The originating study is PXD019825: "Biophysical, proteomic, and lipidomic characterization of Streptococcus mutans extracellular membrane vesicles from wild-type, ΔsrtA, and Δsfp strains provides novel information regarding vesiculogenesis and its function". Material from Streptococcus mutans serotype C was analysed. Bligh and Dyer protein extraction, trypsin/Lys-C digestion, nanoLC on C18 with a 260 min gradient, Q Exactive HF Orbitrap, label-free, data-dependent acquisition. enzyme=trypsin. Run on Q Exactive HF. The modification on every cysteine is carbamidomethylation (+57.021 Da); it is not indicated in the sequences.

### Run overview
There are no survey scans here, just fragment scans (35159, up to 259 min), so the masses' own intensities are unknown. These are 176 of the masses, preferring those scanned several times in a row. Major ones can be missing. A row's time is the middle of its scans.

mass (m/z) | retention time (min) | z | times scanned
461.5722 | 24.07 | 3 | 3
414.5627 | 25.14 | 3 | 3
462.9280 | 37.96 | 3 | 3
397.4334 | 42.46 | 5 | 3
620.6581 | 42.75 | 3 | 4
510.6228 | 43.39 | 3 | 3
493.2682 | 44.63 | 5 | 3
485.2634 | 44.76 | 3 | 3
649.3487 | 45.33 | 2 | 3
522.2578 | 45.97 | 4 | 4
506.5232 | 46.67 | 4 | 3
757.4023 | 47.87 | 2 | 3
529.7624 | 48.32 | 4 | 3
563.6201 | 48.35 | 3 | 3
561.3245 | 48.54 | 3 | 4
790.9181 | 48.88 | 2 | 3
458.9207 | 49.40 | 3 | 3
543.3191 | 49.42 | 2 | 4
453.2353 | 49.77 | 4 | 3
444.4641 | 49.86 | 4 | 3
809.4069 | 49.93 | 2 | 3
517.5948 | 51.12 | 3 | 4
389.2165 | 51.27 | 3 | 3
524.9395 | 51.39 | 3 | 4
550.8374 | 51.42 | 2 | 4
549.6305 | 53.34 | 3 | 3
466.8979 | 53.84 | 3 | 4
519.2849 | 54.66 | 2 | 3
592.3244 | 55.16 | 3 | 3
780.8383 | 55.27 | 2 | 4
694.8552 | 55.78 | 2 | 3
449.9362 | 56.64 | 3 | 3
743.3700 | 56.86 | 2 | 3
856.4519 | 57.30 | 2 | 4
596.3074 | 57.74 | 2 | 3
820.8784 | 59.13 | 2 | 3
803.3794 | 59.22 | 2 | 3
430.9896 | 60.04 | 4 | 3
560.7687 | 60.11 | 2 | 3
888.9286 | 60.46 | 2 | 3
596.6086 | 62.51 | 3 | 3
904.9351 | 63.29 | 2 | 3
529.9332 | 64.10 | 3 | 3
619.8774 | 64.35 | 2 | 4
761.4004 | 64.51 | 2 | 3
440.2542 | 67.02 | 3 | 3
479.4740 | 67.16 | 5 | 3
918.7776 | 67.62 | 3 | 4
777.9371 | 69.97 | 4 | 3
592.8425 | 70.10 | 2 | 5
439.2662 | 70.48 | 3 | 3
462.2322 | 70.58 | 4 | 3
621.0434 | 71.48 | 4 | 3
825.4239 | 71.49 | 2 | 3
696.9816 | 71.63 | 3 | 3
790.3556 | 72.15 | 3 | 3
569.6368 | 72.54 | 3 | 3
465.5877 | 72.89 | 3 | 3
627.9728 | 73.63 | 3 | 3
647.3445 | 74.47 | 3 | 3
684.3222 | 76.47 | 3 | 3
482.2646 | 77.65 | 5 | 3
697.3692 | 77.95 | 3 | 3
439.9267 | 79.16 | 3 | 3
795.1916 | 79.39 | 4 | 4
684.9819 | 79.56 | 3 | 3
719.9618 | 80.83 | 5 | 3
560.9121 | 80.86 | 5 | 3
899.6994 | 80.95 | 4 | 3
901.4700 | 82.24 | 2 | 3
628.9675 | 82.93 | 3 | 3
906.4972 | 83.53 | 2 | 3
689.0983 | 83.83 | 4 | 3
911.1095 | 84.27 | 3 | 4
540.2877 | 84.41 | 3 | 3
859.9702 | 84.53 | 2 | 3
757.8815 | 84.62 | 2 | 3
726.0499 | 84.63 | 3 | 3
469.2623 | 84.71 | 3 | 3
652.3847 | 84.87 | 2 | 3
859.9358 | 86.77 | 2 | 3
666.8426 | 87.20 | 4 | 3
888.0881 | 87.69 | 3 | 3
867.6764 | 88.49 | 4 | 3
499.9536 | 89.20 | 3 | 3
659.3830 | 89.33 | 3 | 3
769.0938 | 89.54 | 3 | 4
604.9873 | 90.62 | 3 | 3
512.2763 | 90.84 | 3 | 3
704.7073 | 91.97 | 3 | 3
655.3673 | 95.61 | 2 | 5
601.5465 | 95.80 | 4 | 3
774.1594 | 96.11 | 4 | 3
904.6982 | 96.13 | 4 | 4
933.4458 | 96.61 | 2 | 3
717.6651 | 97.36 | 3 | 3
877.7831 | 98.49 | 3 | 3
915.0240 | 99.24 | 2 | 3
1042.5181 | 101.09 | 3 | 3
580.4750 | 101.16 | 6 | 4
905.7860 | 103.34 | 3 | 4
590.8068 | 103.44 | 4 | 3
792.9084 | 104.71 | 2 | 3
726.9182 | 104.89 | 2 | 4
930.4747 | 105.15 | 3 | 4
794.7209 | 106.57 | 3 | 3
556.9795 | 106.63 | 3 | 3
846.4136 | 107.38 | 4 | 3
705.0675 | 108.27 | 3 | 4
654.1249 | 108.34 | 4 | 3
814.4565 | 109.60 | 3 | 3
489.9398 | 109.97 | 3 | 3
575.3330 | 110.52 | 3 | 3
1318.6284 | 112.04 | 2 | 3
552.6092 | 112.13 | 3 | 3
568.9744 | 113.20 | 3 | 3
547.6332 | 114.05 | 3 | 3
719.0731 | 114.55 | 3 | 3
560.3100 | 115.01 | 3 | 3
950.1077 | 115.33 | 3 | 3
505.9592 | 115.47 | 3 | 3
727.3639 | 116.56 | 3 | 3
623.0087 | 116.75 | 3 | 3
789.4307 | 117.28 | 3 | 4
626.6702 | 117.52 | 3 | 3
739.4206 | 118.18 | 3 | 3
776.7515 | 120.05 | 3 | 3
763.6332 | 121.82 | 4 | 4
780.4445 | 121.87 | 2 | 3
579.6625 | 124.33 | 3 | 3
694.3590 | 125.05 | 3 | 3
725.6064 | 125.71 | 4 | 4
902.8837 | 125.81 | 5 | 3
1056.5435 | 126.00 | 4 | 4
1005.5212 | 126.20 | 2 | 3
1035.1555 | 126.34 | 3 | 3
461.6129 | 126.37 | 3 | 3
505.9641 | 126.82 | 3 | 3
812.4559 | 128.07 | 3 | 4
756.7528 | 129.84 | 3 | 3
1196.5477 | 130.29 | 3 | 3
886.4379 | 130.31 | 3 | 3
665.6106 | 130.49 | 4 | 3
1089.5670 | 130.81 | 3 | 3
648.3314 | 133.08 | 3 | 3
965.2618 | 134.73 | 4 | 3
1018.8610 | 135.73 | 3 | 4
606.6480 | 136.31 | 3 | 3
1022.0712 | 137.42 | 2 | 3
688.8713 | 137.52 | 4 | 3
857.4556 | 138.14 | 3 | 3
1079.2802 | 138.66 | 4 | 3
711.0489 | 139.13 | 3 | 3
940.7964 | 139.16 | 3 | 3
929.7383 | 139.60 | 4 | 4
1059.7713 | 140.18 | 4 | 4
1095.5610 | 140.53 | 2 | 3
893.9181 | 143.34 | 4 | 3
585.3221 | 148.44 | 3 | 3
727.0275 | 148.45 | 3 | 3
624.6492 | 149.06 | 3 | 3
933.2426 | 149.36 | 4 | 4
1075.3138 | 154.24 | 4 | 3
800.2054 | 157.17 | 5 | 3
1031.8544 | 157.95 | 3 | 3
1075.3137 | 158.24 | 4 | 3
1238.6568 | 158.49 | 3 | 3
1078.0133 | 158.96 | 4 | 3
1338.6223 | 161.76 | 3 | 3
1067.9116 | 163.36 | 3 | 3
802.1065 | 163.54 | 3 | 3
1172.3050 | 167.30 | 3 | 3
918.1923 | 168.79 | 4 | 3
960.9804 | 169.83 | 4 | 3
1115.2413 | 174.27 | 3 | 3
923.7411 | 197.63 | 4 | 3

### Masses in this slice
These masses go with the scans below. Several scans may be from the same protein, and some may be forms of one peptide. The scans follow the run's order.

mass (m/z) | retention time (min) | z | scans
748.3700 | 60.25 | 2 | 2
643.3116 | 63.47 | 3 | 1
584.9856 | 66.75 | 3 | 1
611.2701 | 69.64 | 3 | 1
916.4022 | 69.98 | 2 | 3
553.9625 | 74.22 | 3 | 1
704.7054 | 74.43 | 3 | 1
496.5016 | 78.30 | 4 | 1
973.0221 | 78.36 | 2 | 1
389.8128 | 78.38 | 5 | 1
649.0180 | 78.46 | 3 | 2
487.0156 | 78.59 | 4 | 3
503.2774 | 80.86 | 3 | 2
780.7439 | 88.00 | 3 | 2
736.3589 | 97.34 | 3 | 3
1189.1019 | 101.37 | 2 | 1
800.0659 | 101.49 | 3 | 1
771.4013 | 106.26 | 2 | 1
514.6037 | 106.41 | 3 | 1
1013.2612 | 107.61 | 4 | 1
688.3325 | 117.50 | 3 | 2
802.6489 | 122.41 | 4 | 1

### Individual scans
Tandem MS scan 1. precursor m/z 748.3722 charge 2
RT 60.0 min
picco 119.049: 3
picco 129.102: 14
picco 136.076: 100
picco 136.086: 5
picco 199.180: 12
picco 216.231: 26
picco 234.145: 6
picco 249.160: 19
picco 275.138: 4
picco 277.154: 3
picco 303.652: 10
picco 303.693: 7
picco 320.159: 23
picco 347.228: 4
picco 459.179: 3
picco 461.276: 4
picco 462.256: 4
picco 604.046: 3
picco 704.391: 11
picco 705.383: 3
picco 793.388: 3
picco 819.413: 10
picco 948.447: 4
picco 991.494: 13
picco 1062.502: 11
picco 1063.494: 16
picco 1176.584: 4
Peak identities:
234.15: y2
347.23: y3
461.28: y4
704.39: y7
819.41: y8
948.45: y9
1062.50: y10
320.16: b3
129.10: a2
249.16: internal-YL-CO
277.15: internal-YL
136.08: imm(Y)
Proposed peptide: GVYLNEDGSVNLSK selected as M+1 (confidence 90%)

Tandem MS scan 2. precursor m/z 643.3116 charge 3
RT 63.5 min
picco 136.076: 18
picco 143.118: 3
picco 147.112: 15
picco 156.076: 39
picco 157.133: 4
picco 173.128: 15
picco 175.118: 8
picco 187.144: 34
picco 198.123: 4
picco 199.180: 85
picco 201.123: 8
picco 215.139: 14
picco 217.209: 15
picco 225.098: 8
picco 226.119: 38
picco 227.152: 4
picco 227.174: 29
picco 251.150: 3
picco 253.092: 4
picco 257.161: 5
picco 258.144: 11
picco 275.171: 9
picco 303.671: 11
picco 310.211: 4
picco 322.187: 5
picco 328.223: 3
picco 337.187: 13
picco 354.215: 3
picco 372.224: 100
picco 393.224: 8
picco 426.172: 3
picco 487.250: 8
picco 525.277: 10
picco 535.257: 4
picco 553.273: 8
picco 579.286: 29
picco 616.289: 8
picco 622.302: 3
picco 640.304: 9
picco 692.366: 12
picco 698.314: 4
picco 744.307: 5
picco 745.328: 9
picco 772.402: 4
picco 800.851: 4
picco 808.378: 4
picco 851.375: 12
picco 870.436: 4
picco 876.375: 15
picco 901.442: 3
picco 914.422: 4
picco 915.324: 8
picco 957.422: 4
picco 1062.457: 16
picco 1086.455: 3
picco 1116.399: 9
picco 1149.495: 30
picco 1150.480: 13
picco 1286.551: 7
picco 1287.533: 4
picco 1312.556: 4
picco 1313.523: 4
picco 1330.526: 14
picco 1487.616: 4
Peak identities:
147.11: y1
275.17: y2
372.22: y3
487.25: y4
616.29: y5
745.33: y6
876.38: y7
1062.46: y8
1149.50: y9
1286.55: y10
1487.62: y12
744.31: y12++
800.85: y13++
851.38: y14++
227.17: b2
328.22: b3
257.16: y2-H2O
258.14: y2-NH3
354.22: y3-H2O
310.21: b3-H2O
199.18: a2
187.14: internal-LT-CO
198.12: internal-PQ-CO
215.14: internal-LT
225.10: internal-SH
226.12: internal-PQ
426.17: internal-NSHS
Proposed peptide: LLTINSHSWMEEDPQK (confidence 99%)

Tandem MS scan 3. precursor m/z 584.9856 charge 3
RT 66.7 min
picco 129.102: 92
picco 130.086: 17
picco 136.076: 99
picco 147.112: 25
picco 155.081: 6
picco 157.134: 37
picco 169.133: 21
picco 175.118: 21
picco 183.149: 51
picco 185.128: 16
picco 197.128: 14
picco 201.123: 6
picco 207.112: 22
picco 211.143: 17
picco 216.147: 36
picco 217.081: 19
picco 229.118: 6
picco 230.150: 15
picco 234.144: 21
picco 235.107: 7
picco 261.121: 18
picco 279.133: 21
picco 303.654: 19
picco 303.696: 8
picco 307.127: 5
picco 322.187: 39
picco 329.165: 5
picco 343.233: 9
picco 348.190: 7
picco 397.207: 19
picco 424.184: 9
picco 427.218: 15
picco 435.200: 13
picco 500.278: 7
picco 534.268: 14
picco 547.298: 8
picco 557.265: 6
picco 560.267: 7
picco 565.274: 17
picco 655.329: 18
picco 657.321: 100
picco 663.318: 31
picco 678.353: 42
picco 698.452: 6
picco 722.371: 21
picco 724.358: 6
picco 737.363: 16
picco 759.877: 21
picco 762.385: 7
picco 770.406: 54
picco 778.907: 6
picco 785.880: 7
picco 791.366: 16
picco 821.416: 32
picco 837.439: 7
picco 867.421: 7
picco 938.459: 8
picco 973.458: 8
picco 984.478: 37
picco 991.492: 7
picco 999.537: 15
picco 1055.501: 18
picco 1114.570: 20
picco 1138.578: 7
Peak identities:
147.11: y1
234.14: y2
397.21: y3
560.27: y4
657.32: y5
329.17: y5++
770.41: y6
500.28: y8++
1114.57: y9
722.37: y12++
778.91: y13++
197.13: b2
129.10: y1-H2O
130.09: y1-NH3
837.44: b8-H2O
169.13: a2
343.23: internal-TKL
424.18: internal-PYY
427.22: internal-PLSE
655.33: internal-PLSEID
136.08: imm(Y)
Proposed peptide: VPLSEIDTKLPYYSK (confidence 99%)

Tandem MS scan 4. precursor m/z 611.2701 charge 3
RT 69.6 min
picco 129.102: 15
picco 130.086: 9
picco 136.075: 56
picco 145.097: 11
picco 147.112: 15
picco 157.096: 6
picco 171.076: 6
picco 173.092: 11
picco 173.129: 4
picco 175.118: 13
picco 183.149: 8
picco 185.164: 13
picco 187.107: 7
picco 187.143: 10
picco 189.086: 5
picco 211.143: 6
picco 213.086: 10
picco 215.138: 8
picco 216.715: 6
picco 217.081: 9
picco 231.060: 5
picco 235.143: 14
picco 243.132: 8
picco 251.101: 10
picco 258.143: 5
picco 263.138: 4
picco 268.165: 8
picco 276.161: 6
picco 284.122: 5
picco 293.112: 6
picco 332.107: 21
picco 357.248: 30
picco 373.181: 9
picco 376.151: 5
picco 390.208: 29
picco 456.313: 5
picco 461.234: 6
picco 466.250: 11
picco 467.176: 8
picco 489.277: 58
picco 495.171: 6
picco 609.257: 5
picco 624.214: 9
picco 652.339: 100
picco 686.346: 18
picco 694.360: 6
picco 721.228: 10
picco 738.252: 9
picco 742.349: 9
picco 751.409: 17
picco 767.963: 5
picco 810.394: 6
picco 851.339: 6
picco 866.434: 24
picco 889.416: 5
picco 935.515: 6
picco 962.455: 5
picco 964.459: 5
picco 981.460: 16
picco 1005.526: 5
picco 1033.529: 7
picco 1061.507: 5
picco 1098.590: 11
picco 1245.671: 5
Peak identities:
175.12: y1
390.21: y3
489.28: y4
652.34: y5
751.41: y6
866.43: y7
981.46: y8
217.08: b2
332.11: b3
495.17: b4
624.21: b5
738.25: b6
851.34: b7
373.18: y3-NH3
721.23: b6-NH3
189.09: a2
467.18: a4
231.06: internal-DD
235.14: internal-VY-CO
263.14: internal-VY
293.11: internal-YE
136.08: imm(Y)
Proposed peptide: TDDYENLDDVYVNTR (confidence 99%)

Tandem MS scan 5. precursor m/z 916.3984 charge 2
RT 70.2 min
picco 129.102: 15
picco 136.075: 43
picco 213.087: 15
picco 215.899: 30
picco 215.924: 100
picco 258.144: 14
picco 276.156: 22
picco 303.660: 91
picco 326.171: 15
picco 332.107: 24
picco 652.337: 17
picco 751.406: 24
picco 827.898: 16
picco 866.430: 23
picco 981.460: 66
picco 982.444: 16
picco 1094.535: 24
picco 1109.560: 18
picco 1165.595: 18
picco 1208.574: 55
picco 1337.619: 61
The same neutral mass as scan 4, at another charge. Recurring here: that scan's b3, y5, y6, y7 and y8.
Peak identities:
652.34: y5
751.41: y6
866.43: y7
981.46: y8
1094.54: y9
1208.57: y10
1337.62: y11
332.11: b3
136.08: imm(Y)
Proposed peptide: TDDYENLDDVYVNTR (confidence 99%)

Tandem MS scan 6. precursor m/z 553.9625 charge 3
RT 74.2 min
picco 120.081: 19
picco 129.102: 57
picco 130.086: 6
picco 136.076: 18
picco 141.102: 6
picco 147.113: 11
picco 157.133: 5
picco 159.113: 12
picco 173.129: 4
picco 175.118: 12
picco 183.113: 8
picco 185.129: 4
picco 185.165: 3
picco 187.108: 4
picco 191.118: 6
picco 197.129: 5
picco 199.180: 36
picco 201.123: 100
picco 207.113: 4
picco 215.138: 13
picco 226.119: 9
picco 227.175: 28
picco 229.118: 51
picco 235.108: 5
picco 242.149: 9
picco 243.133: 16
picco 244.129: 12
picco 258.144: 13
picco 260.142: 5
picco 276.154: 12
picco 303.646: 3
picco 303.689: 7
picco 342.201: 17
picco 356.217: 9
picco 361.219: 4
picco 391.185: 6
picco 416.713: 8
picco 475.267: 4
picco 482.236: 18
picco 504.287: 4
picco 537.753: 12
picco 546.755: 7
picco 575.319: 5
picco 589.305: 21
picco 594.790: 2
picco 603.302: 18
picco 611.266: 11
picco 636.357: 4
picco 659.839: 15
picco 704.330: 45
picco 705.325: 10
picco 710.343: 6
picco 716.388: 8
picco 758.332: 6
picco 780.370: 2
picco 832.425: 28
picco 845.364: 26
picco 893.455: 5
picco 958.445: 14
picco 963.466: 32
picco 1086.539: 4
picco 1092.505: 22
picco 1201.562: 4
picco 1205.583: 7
Peak identities:
175.12: y1
361.22: y3
475.27: y4
589.31: y5
704.33: y6
832.43: y7
416.71: y7++
963.47: y8
482.24: y8++
1092.51: y9
546.76: y9++
1205.58: y10
603.30: y10++
659.84: y11++
716.39: y12++
229.12: b2
342.20: b3
537.75: y9-H2O++
594.79: y10-NH3++
201.12: a2
159.11: internal-SV-CO
187.11: internal-SV
199.18: internal-LL-CO
215.14: internal-LE-CO
227.18: internal-LL
243.13: internal-LE
244.13: internal-KD
260.14: internal-MK
356.22: internal-LLE
Proposed peptide: DLLLLEMKDNNSVR (confidence 99%)

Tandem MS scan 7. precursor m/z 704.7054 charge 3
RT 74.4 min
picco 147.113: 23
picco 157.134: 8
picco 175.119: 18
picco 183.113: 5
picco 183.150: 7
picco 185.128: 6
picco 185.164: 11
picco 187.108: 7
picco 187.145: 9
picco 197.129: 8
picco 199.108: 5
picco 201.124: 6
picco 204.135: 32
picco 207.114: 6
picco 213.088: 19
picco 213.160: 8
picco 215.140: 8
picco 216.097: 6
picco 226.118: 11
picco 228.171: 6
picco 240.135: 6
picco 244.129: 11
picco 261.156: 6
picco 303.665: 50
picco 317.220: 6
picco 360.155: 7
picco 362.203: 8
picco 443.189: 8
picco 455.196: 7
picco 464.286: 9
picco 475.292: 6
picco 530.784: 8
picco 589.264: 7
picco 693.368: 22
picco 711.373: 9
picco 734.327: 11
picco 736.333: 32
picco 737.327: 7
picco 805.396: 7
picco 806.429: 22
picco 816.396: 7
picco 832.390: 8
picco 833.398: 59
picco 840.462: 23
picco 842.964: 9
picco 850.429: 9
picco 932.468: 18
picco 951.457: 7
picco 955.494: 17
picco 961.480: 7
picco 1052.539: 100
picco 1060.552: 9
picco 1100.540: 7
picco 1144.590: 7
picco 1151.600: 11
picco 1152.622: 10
Peak identities:
147.11: y1
204.14: y2
317.22: y3
464.29: y4
840.46: y7
955.49: y8
1052.54: y9
1151.60: y10
244.13: b2
734.33: b7
833.40: b8
961.48: b9
1060.55: b10
530.78: b10++
187.11: y2-NH3
226.12: b2-H2O
816.40: b15-NH3++
197.13: internal-VP
213.09: internal-PD
216.10: internal-SQ
228.17: internal-VK
360.16: internal-PDF
589.26: internal-PDFTQ
736.33: internal-PDFTQF
Proposed peptide: KDSTSSQVKVPDFTQFIGK (confidence 99%)

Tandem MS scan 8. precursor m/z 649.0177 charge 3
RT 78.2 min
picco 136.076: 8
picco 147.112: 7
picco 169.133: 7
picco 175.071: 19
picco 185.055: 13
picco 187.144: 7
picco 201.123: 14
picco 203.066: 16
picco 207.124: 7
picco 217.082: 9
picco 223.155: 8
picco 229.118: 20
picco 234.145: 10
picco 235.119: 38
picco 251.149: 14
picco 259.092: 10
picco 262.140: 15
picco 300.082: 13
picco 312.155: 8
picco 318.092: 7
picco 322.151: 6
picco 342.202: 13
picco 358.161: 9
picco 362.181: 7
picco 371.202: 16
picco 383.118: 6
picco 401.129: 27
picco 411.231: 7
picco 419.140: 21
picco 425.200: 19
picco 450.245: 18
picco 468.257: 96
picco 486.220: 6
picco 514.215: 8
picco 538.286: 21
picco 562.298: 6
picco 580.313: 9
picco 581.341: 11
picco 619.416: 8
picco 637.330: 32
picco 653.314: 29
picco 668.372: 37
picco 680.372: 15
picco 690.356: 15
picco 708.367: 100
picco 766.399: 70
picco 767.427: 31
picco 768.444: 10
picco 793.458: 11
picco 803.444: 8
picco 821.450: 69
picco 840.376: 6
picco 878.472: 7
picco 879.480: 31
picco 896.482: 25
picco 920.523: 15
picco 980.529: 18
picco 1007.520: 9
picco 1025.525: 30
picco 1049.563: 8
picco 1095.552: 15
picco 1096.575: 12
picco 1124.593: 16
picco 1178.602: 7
Peak identities:
147.11: y1
234.15: y2
371.20: y3
468.26: y4
581.34: y5
668.37: y6
896.48: y8
1025.53: y9
1124.59: y10
251.15: b2
580.31: b5
637.33: b6
708.37: b7
821.45: b8
411.23: b8++
920.52: b9
1049.56: b10
1178.60: b11
450.25: y4-H2O
878.47: y8-H2O
1007.52: y9-H2O
362.18: b3-H2O
562.30: b5-H2O
690.36: b7-H2O
803.44: b8-H2O
223.16: a2
680.37: a7
793.46: a8
201.12: internal-SL
207.12: internal-PH-CO
217.08: internal-ES
229.12: internal-VE
235.12: internal-PH
259.09: internal-EE
322.15: internal-PHS
342.20: internal-IVE
358.16: internal-VEE
Proposed peptide: HLESLGAIVEEVSLPHSK (confidence 99%)

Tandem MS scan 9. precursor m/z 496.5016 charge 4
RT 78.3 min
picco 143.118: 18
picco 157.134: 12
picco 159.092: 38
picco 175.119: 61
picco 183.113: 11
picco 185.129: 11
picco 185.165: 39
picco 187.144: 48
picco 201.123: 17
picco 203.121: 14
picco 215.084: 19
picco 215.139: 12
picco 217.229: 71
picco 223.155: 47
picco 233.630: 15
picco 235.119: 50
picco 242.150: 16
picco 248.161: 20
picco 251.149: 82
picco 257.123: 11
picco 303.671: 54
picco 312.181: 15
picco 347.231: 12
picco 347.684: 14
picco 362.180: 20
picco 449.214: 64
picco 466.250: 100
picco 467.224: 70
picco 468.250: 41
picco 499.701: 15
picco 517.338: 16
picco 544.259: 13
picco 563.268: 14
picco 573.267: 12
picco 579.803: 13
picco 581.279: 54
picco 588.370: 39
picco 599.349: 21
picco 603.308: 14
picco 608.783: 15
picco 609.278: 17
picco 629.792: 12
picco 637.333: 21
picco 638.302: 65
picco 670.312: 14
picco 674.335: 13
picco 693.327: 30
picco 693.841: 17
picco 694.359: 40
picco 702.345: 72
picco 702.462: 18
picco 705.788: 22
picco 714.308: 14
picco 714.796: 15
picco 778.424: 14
Peak identities:
468.25: y4
702.35: y13++
251.15: b2
467.22: b4
637.33: b6
544.26: b10++
608.78: b11++
573.27: y10-NH3++
629.79: y11-NH3++
693.84: y13-NH3++
362.18: b3-H2O
449.21: b4-H2O
223.16: a2
242.15: internal-LGA
Proposed peptide: HLESLGAIVEEVSLPHSK with a calcium ion in place of two protons (+37.947 Da) (unlocalised) (confidence 40%)

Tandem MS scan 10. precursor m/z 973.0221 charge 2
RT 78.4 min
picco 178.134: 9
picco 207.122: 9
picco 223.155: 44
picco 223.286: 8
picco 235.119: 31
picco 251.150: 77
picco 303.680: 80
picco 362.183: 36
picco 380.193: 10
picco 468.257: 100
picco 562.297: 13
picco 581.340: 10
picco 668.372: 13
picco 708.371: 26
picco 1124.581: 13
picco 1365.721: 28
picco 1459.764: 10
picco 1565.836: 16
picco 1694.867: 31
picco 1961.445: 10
Same neutral mass as scan 8, at another charge and at about the same time. The peaks in common include scan 8's b2, b7, y4, y5, y6 and y10.
Peak identities:
468.26: y4
581.34: y5
668.37: y6
1124.58: y10
1365.72: y13
1565.84: y15
1694.87: y16
251.15: b2
380.19: b3
708.37: b7
362.18: b3-H2O
562.30: b5-H2O
1459.76: b14-H2O
223.16: a2
207.12: internal-PH-CO
235.12: internal-PH
Proposed peptide: HLESLGAIVEEVSLPHSK (confidence 90%)

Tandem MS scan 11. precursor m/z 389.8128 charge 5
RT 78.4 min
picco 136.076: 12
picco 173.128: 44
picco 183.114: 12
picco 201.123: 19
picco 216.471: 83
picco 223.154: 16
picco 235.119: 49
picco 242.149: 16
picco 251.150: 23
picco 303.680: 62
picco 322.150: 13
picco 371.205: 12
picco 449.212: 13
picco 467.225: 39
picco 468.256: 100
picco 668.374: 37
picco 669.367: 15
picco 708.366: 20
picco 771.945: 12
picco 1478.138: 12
The same neutral mass as scan 10, in a different charge state and at about the same time. Recurring here: that scan's b2, b7, y4 and y6.
Peak identities:
371.21: y3
468.26: y4
668.37: y6
251.15: b2
467.23: b4
708.37: b7
449.21: b4-H2O
223.15: a2
173.13: internal-SL-CO
183.11: internal-SL-H2O
201.12: internal-SL
235.12: internal-PH
242.15: internal-LGA
322.15: internal-PHS
Proposed peptide: HLESLGAIVEEVSLPHSK (confidence 90%)

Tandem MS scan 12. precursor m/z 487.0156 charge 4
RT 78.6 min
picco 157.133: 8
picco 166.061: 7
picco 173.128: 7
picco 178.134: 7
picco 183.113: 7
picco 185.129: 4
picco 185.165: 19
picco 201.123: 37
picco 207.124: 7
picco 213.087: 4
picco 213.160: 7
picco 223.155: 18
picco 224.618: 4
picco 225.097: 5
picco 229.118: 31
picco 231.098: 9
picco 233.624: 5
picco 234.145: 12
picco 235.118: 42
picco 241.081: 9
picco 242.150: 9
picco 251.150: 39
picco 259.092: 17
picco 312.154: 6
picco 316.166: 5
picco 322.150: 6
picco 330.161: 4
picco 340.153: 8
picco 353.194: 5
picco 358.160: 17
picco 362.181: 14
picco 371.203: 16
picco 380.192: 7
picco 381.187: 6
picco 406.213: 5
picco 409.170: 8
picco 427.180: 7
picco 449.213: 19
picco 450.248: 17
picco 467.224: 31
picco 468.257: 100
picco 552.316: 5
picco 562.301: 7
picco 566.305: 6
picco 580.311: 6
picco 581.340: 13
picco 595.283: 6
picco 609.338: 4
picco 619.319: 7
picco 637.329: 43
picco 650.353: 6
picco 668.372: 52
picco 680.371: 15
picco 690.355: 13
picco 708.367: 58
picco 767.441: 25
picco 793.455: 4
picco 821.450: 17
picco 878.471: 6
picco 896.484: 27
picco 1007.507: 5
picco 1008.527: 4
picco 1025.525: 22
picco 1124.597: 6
Same neutral mass as scan 8, at another charge and at about the same time. Shared peaks include that scan's y2, y3, y4, y5, y6, y8, y9 and y10.
Peak identities:
234.15: y2
371.20: y3
468.26: y4
581.34: y5
668.37: y6
767.44: y7
896.48: y8
1025.53: y9
1124.60: y10
251.15: b2
380.19: b3
467.22: b4
580.31: b5
637.33: b6
708.37: b7
821.45: b8
353.19: y3-H2O
450.25: y4-H2O
878.47: y8-H2O
1007.51: y9-H2O
362.18: b3-H2O
449.21: b4-H2O
562.30: b5-H2O
619.32: b6-H2O
690.36: b7-H2O
223.16: a2
552.32: a5
609.34: a6
680.37: a7
793.46: a8
157.13: internal-AI-CO
173.13: internal-SL-CO
183.11: internal-SL-H2O
185.13: internal-AI
185.17: internal-IV-CO
201.12: internal-SL
207.12: internal-PH-CO
213.16: internal-IV
225.10: internal-HS
229.12: internal-VE
231.10: internal-EE-CO
235.12: internal-PH
241.08: internal-EE-H2O
242.15: internal-LGA
259.09: internal-EE
322.15: internal-PHS
340.15: internal-VEE-H2O
358.16: internal-VEE
Proposed peptide: HLESLGAIVEEVSLPHSK (confidence 99%)

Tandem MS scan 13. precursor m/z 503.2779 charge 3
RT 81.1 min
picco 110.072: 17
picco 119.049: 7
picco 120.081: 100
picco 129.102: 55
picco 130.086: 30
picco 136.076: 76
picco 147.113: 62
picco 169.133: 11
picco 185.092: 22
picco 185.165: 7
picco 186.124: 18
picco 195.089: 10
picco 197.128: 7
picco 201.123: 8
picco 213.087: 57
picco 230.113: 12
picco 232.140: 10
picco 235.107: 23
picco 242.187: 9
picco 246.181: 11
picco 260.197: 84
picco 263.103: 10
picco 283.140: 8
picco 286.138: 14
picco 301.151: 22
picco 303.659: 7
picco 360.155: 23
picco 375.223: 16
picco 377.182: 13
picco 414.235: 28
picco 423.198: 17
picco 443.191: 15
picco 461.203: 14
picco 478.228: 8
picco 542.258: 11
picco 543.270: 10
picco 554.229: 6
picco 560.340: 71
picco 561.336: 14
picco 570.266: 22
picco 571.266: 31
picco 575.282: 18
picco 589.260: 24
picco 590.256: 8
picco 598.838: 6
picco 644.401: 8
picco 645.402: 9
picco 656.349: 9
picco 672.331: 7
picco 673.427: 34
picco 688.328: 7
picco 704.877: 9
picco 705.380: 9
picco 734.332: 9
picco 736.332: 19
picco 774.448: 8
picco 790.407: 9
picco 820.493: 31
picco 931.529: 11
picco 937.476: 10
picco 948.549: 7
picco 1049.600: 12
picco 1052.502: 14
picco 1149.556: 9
Peak identities:
147.11: y1
260.20: y2
375.22: y3
560.34: y5
673.43: y6
820.49: y7
948.55: y8
1049.60: y9
598.84: y10++
656.35: y11++
704.88: y12++
197.13: b2
688.33: b6
129.10: y1-H2O
130.09: y1-NH3
242.19: y2-H2O
931.53: y8-NH3
542.26: b5-H2O
169.13: a2
185.09: internal-PD-CO
186.12: internal-GK
213.09: internal-PD
230.11: internal-TQ
235.11: internal-DF-CO
263.10: internal-DF
301.15: internal-GKD
360.16: internal-PDF
377.18: internal-FTQ
414.24: internal-IGKD
461.20: internal-PDFT
589.26: internal-PDFTQ
736.33: internal-PDFTQF
120.08: imm(F)
705.38: y12++ 13C
Proposed peptide: VPDFTQFIGKDIK (confidence 99%)

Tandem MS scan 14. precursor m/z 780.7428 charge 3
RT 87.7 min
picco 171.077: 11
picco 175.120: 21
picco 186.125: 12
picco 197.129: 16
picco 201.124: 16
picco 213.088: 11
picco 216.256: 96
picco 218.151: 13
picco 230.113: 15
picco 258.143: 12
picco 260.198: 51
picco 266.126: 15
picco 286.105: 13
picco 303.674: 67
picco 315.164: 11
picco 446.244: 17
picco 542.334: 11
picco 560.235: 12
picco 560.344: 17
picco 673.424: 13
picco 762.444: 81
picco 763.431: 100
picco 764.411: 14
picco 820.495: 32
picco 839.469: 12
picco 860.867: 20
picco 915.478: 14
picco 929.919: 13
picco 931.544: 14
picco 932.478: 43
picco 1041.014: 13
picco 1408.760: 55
Against scan 13, the neutral mass is about 832.39 Da heavier. The peaks in common include scan 13's y2, y5, y6 and y7.
Peak identities:
260.20: y2
560.34: y5
673.42: y6
820.50: y7
1408.76: y12
932.48: b9
1041.01: b19++
542.33: y5-H2O
286.11: b3-H2O
446.24: internal-QFIG
Proposed peptide: DSTSSQVKVPDFTQFIGKDIK (confidence 90%)

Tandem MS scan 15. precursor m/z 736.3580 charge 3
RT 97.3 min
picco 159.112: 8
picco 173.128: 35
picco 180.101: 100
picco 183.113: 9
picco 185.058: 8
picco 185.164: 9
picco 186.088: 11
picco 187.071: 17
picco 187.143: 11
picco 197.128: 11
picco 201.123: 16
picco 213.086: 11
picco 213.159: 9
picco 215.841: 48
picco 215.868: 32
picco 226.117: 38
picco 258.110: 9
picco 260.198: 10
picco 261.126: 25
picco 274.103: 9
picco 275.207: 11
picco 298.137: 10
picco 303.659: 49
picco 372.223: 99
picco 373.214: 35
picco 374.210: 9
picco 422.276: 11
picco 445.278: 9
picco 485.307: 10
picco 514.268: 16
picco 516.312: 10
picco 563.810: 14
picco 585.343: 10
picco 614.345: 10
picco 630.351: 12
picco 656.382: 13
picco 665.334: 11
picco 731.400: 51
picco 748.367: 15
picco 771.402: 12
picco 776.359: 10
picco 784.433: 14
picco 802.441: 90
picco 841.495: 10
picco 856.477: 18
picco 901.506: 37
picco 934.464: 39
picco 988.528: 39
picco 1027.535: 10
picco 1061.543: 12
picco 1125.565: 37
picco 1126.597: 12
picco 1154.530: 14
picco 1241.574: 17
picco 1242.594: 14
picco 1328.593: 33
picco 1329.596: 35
Peak identities:
275.21: y2
422.28: y3
585.34: y4
656.38: y5
771.40: y6
934.46: y7
1241.57: y10
261.13: b2
374.21: b3
197.13: b2-CH4SO
514.27: b5-H2O
748.37: b7-H2O
Proposed peptide: IM(+15.99)LGTFSLSSGYYDAYFKK (confidence 90%)
Further peaks fit a co-eluting peptide: SGETEDSTIADISVATNAGQIK (3+), giving y2 260.20, b3 274.10, y4 445.28, y5 516.31, y6 630.35, y7 731.40, y8 802.44, y9 901.51

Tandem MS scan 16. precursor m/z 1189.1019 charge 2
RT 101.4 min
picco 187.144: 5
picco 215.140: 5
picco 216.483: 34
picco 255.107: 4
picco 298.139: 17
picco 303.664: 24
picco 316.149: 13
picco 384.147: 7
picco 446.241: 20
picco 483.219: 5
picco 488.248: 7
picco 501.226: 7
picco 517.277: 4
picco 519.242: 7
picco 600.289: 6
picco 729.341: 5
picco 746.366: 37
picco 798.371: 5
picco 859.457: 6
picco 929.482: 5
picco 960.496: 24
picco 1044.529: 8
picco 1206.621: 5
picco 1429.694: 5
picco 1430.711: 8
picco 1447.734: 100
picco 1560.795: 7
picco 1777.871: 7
Peak identities:
519.24: y4
746.37: y6
859.46: y7
960.50: y8
1206.62: y10
1447.73: y13
316.15: b3
600.29: b6
501.23: y4-H2O
729.34: y6-NH3
1430.71: y13-NH3
298.14: b3-H2O
798.37: b8-H2O
187.14: internal-TI-CO
215.14: internal-TI
488.25: internal-PGSFV
Proposed peptide: VDTVNASELPGSFVTINLDQEK selected as M+1 (confidence 90%)

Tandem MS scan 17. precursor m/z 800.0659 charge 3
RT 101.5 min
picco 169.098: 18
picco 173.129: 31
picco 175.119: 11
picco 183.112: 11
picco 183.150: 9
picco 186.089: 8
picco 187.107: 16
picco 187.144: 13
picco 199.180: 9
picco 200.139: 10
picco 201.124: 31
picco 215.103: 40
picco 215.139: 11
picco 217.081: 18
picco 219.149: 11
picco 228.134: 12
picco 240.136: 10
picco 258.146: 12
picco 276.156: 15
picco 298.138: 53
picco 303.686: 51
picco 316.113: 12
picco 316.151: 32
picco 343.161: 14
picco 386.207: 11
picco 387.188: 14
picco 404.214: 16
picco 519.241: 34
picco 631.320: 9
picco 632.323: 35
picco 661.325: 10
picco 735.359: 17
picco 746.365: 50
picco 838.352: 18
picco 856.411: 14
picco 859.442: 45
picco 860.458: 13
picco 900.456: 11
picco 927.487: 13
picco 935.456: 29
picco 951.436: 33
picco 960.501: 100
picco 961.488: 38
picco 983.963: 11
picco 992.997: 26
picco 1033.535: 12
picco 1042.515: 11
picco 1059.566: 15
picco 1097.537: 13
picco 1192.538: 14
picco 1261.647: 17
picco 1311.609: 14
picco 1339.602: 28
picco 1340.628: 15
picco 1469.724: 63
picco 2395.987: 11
Peak identities:
276.16: y2
404.21: y3
519.24: y4
632.32: y5
746.37: y6
859.44: y7
960.50: y8
1059.57: y9
935.46: y17++
215.10: b2
316.15: b3
838.35: b8
951.44: b9
1192.54: b12
1339.60: b13
258.15: y2-H2O
386.21: y3-H2O
387.19: y3-NH3
983.96: y18-NH3++
298.14: b3-H2O
187.11: a2
1311.61: a13
173.13: internal-TV-CO
183.11: internal-TV-H2O
187.14: internal-TI-CO
200.14: internal-IN-CO
201.12: internal-TV
215.14: internal-TI
217.08: internal-DT
228.13: internal-IN
343.16: internal-NLD
Proposed peptide: VDTVNASELPGSFVTINLDQEK + a sodium ion in place of a proton (+21.982 Da) (site open) (confidence 90%)

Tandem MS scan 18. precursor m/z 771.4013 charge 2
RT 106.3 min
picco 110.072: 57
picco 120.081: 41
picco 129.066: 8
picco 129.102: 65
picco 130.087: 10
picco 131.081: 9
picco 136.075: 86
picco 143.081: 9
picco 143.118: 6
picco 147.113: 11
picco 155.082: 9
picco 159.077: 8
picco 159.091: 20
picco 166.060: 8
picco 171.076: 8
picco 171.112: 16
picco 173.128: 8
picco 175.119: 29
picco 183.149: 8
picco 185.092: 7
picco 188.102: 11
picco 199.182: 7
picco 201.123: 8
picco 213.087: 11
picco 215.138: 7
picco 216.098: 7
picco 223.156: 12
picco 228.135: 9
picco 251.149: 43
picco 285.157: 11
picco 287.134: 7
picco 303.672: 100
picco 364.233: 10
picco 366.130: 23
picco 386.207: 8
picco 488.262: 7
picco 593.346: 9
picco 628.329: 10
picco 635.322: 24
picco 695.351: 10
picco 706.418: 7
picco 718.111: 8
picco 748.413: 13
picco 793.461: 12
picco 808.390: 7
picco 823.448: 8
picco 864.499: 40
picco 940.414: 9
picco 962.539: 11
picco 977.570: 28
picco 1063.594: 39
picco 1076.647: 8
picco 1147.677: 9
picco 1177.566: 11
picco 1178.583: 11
Peak identities:
175.12: y1
488.26: y4
635.32: y5
748.41: y6
962.54: y8
1063.59: y9
366.13: b3
120.08: imm(F)
136.08: imm(Y)
Proposed peptide: SDYLTTLLFQANR (confidence 99%)

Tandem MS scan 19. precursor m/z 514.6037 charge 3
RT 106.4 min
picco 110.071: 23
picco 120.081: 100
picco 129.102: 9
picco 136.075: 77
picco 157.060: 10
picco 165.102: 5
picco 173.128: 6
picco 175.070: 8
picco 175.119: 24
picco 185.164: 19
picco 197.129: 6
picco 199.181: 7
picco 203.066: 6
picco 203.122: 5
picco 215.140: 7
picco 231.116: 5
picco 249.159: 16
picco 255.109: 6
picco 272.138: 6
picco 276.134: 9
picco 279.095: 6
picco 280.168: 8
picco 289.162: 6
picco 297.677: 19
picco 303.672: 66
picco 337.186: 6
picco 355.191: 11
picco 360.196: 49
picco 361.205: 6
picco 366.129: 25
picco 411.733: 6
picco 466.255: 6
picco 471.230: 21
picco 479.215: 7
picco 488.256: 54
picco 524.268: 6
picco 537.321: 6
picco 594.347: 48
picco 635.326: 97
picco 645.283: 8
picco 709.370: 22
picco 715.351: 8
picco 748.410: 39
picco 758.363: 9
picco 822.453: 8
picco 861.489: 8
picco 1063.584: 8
The same neutral mass as scan 18, in a different charge state and at about the same time. Recurring here: that scan's b3, y1, y4, y5, y6 and y9.
Peak identities:
175.12: y1
289.16: y2
360.20: y3
488.26: y4
635.33: y5
748.41: y6
861.49: y7
1063.58: y9
203.07: b2
366.13: b3
479.22: b4
272.14: y2-NH3
471.23: y4-NH3
175.07: a2
197.13: internal-LT-H2O
215.14: internal-LT
276.13: internal-FQ
279.10: internal-DY
120.08: imm(F)
136.08: imm(Y)
Proposed peptide: SDYLTTLLFQANR (confidence 99%)
Further peaks fit a co-eluting peptide: EGLMTTIHAYTGDQMVLDGPHRK (5+), giving y4 537.32, y5 594.35, y6 709.37, y7 822.45

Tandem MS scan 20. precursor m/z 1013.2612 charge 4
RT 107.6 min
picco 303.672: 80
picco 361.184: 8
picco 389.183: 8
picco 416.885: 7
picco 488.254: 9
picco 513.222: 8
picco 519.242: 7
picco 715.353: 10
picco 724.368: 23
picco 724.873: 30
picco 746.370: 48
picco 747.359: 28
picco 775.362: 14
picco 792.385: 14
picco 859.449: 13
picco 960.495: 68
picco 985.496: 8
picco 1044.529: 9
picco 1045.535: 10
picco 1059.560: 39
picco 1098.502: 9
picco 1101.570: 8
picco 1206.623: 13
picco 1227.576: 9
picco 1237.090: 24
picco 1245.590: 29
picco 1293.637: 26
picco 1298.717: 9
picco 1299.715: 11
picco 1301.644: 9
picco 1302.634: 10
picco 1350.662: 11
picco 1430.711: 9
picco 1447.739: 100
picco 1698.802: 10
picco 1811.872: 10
Peak identities:
519.24: y4
746.37: y6
859.45: y7
960.50: y8
1059.56: y9
1206.62: y10
1447.74: y13
724.37: y13++
792.39: b7
1044.53: b19++
1101.57: b20++
1301.64: b24++
1430.71: y13-NH3
513.22: b5-NH3
775.36: b7-NH3
985.50: b9-NH3
389.18: internal-PGSF
724.87: y13++ 13C
Proposed peptide: QTDKGYVPILEN(+0.98)GTRVDTVNASELPGSFVTINLDQEK selected as M+1 (confidence 85%); else QTDKGYVPILENGTRVDTVN(+0.98)ASELPGSFVTINLDQEK selected as M+1 (confidence 5%)

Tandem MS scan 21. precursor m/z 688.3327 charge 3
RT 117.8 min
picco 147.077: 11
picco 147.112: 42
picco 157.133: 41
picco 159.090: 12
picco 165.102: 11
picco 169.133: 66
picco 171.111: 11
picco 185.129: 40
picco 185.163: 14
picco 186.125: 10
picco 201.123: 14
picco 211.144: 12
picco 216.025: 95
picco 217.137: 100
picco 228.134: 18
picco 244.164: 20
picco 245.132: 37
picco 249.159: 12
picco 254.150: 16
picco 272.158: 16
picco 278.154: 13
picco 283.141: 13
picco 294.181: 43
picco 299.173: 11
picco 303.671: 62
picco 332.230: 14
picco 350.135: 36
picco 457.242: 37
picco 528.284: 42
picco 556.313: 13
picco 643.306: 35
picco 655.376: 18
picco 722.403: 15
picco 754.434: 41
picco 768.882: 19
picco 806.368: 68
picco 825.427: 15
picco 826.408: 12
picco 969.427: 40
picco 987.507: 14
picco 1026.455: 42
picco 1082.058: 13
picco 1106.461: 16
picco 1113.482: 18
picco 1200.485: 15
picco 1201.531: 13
Peak identities:
147.11: y1
294.18: y2
457.24: y3
528.28: y4
643.31: y5
806.37: y6
969.43: y7
1026.46: y8
1113.48: y9
245.13: b2
217.14: a2
254.15: internal-LGT-H2O
272.16: internal-LGT
350.14: internal-YDA
Proposed peptide: IMLGTFSLSSGYYDAYFK (confidence 99%)

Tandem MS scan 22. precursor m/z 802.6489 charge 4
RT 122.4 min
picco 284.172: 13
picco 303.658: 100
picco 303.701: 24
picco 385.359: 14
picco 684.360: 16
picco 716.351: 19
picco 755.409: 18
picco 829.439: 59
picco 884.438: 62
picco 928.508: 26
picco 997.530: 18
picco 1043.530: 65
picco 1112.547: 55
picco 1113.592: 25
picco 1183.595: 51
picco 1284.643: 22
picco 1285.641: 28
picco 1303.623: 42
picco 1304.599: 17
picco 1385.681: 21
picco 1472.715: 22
Peak identities:
284.17: y2
684.36: y6
755.41: y7
884.44: y8
997.53: y9
1112.55: y10
1183.60: y11
1284.64: y12
1385.68: y13
1472.72: y14
716.35: b7
829.44: b8
928.51: b9
1043.53: b10
1303.62: b12
1285.64: y12 13C
Proposed peptide: KNLTDGSIVDMEVGIYSTTADIEASIAEHK (confidence 99%)

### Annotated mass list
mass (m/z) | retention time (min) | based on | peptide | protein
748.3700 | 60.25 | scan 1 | GVYLNEDGSVNLSK selected as M+1 | pfl
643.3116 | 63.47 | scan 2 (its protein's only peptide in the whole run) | LLTINSHSWMEEDPQK | Endonuclease/exonuclease/phosphatase family protein (A0AAX1K1B4) (rests on one peptide)
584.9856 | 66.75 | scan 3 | VPLSEIDTKLPYYSK | ftsQ
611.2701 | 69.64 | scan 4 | TDDYENLDDVYVNTR | gatA
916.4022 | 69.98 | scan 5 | TDDYENLDDVYVNTR | gatA
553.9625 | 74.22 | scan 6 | DLLLLEMKDNNSVR | ftsQ
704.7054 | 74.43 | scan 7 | KDSTSSQVKVPDFTQFIGK | gatA
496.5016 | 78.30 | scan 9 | HLESLGAIVEEVSLPHSK and a calcium ion in place of two protons (+37.947 Da), position not fixed by the fragments (only a guess) | gatA, if the peptide is right
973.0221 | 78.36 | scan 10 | HLESLGAIVEEVSLPHSK | gatA
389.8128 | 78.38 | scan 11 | HLESLGAIVEEVSLPHSK | gatA
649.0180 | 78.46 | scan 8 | HLESLGAIVEEVSLPHSK | gatA
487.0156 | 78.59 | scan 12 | HLESLGAIVEEVSLPHSK | gatA
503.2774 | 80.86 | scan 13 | VPDFTQFIGKDIK | gatA
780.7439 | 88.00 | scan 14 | DSTSSQVKVPDFTQFIGKDIK | gatA
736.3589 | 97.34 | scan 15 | IM(+15.99)LGTFSLSSGYYDAYFKK | gatA
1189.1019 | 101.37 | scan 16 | VDTVNASELPGSFVTINLDQEK selected as M+1 | ftsQ
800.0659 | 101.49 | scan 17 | VDTVNASELPGSFVTINLDQEK and a sodium ion in place of a proton (+21.982 Da), position not fixed by the fragments | ftsQ
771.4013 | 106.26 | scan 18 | SDYLTTLLFQANR | ftsQ
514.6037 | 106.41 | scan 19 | SDYLTTLLFQANR | ftsQ
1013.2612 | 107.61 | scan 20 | QTDKGYVPILEN(+0.98)GTRVDTVNASELPGSFVTINLDQEK selected as M+1 | ftsQ
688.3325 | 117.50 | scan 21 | IMLGTFSLSSGYYDAYFK | gatA
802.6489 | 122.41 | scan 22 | KNLTDGSIVDMEVGIYSTTADIEASIAEHK | ftsQ

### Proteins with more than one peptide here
- Scans 3, 6, 16, 17, 18, 19, 20 and 22: 6 peptides of Cell division protein DivIB (ftsQ, Q8DVE1). These scans cover residues 153-165, 204-240, 273-301 and 304-333 of its 374 residues.
- Scans 4, 5, 7, 8, 10, 11, 12, 13, 14, 15 and 21: 7 peptides of Glutamyl-tRNA(Gln) amidotransferase subunit A (gatA, Q8DSG5). These scans cover residues 234-255, 284-301, 331-345 and 357-375 of its 488 residues. Scan 9 may belong here too.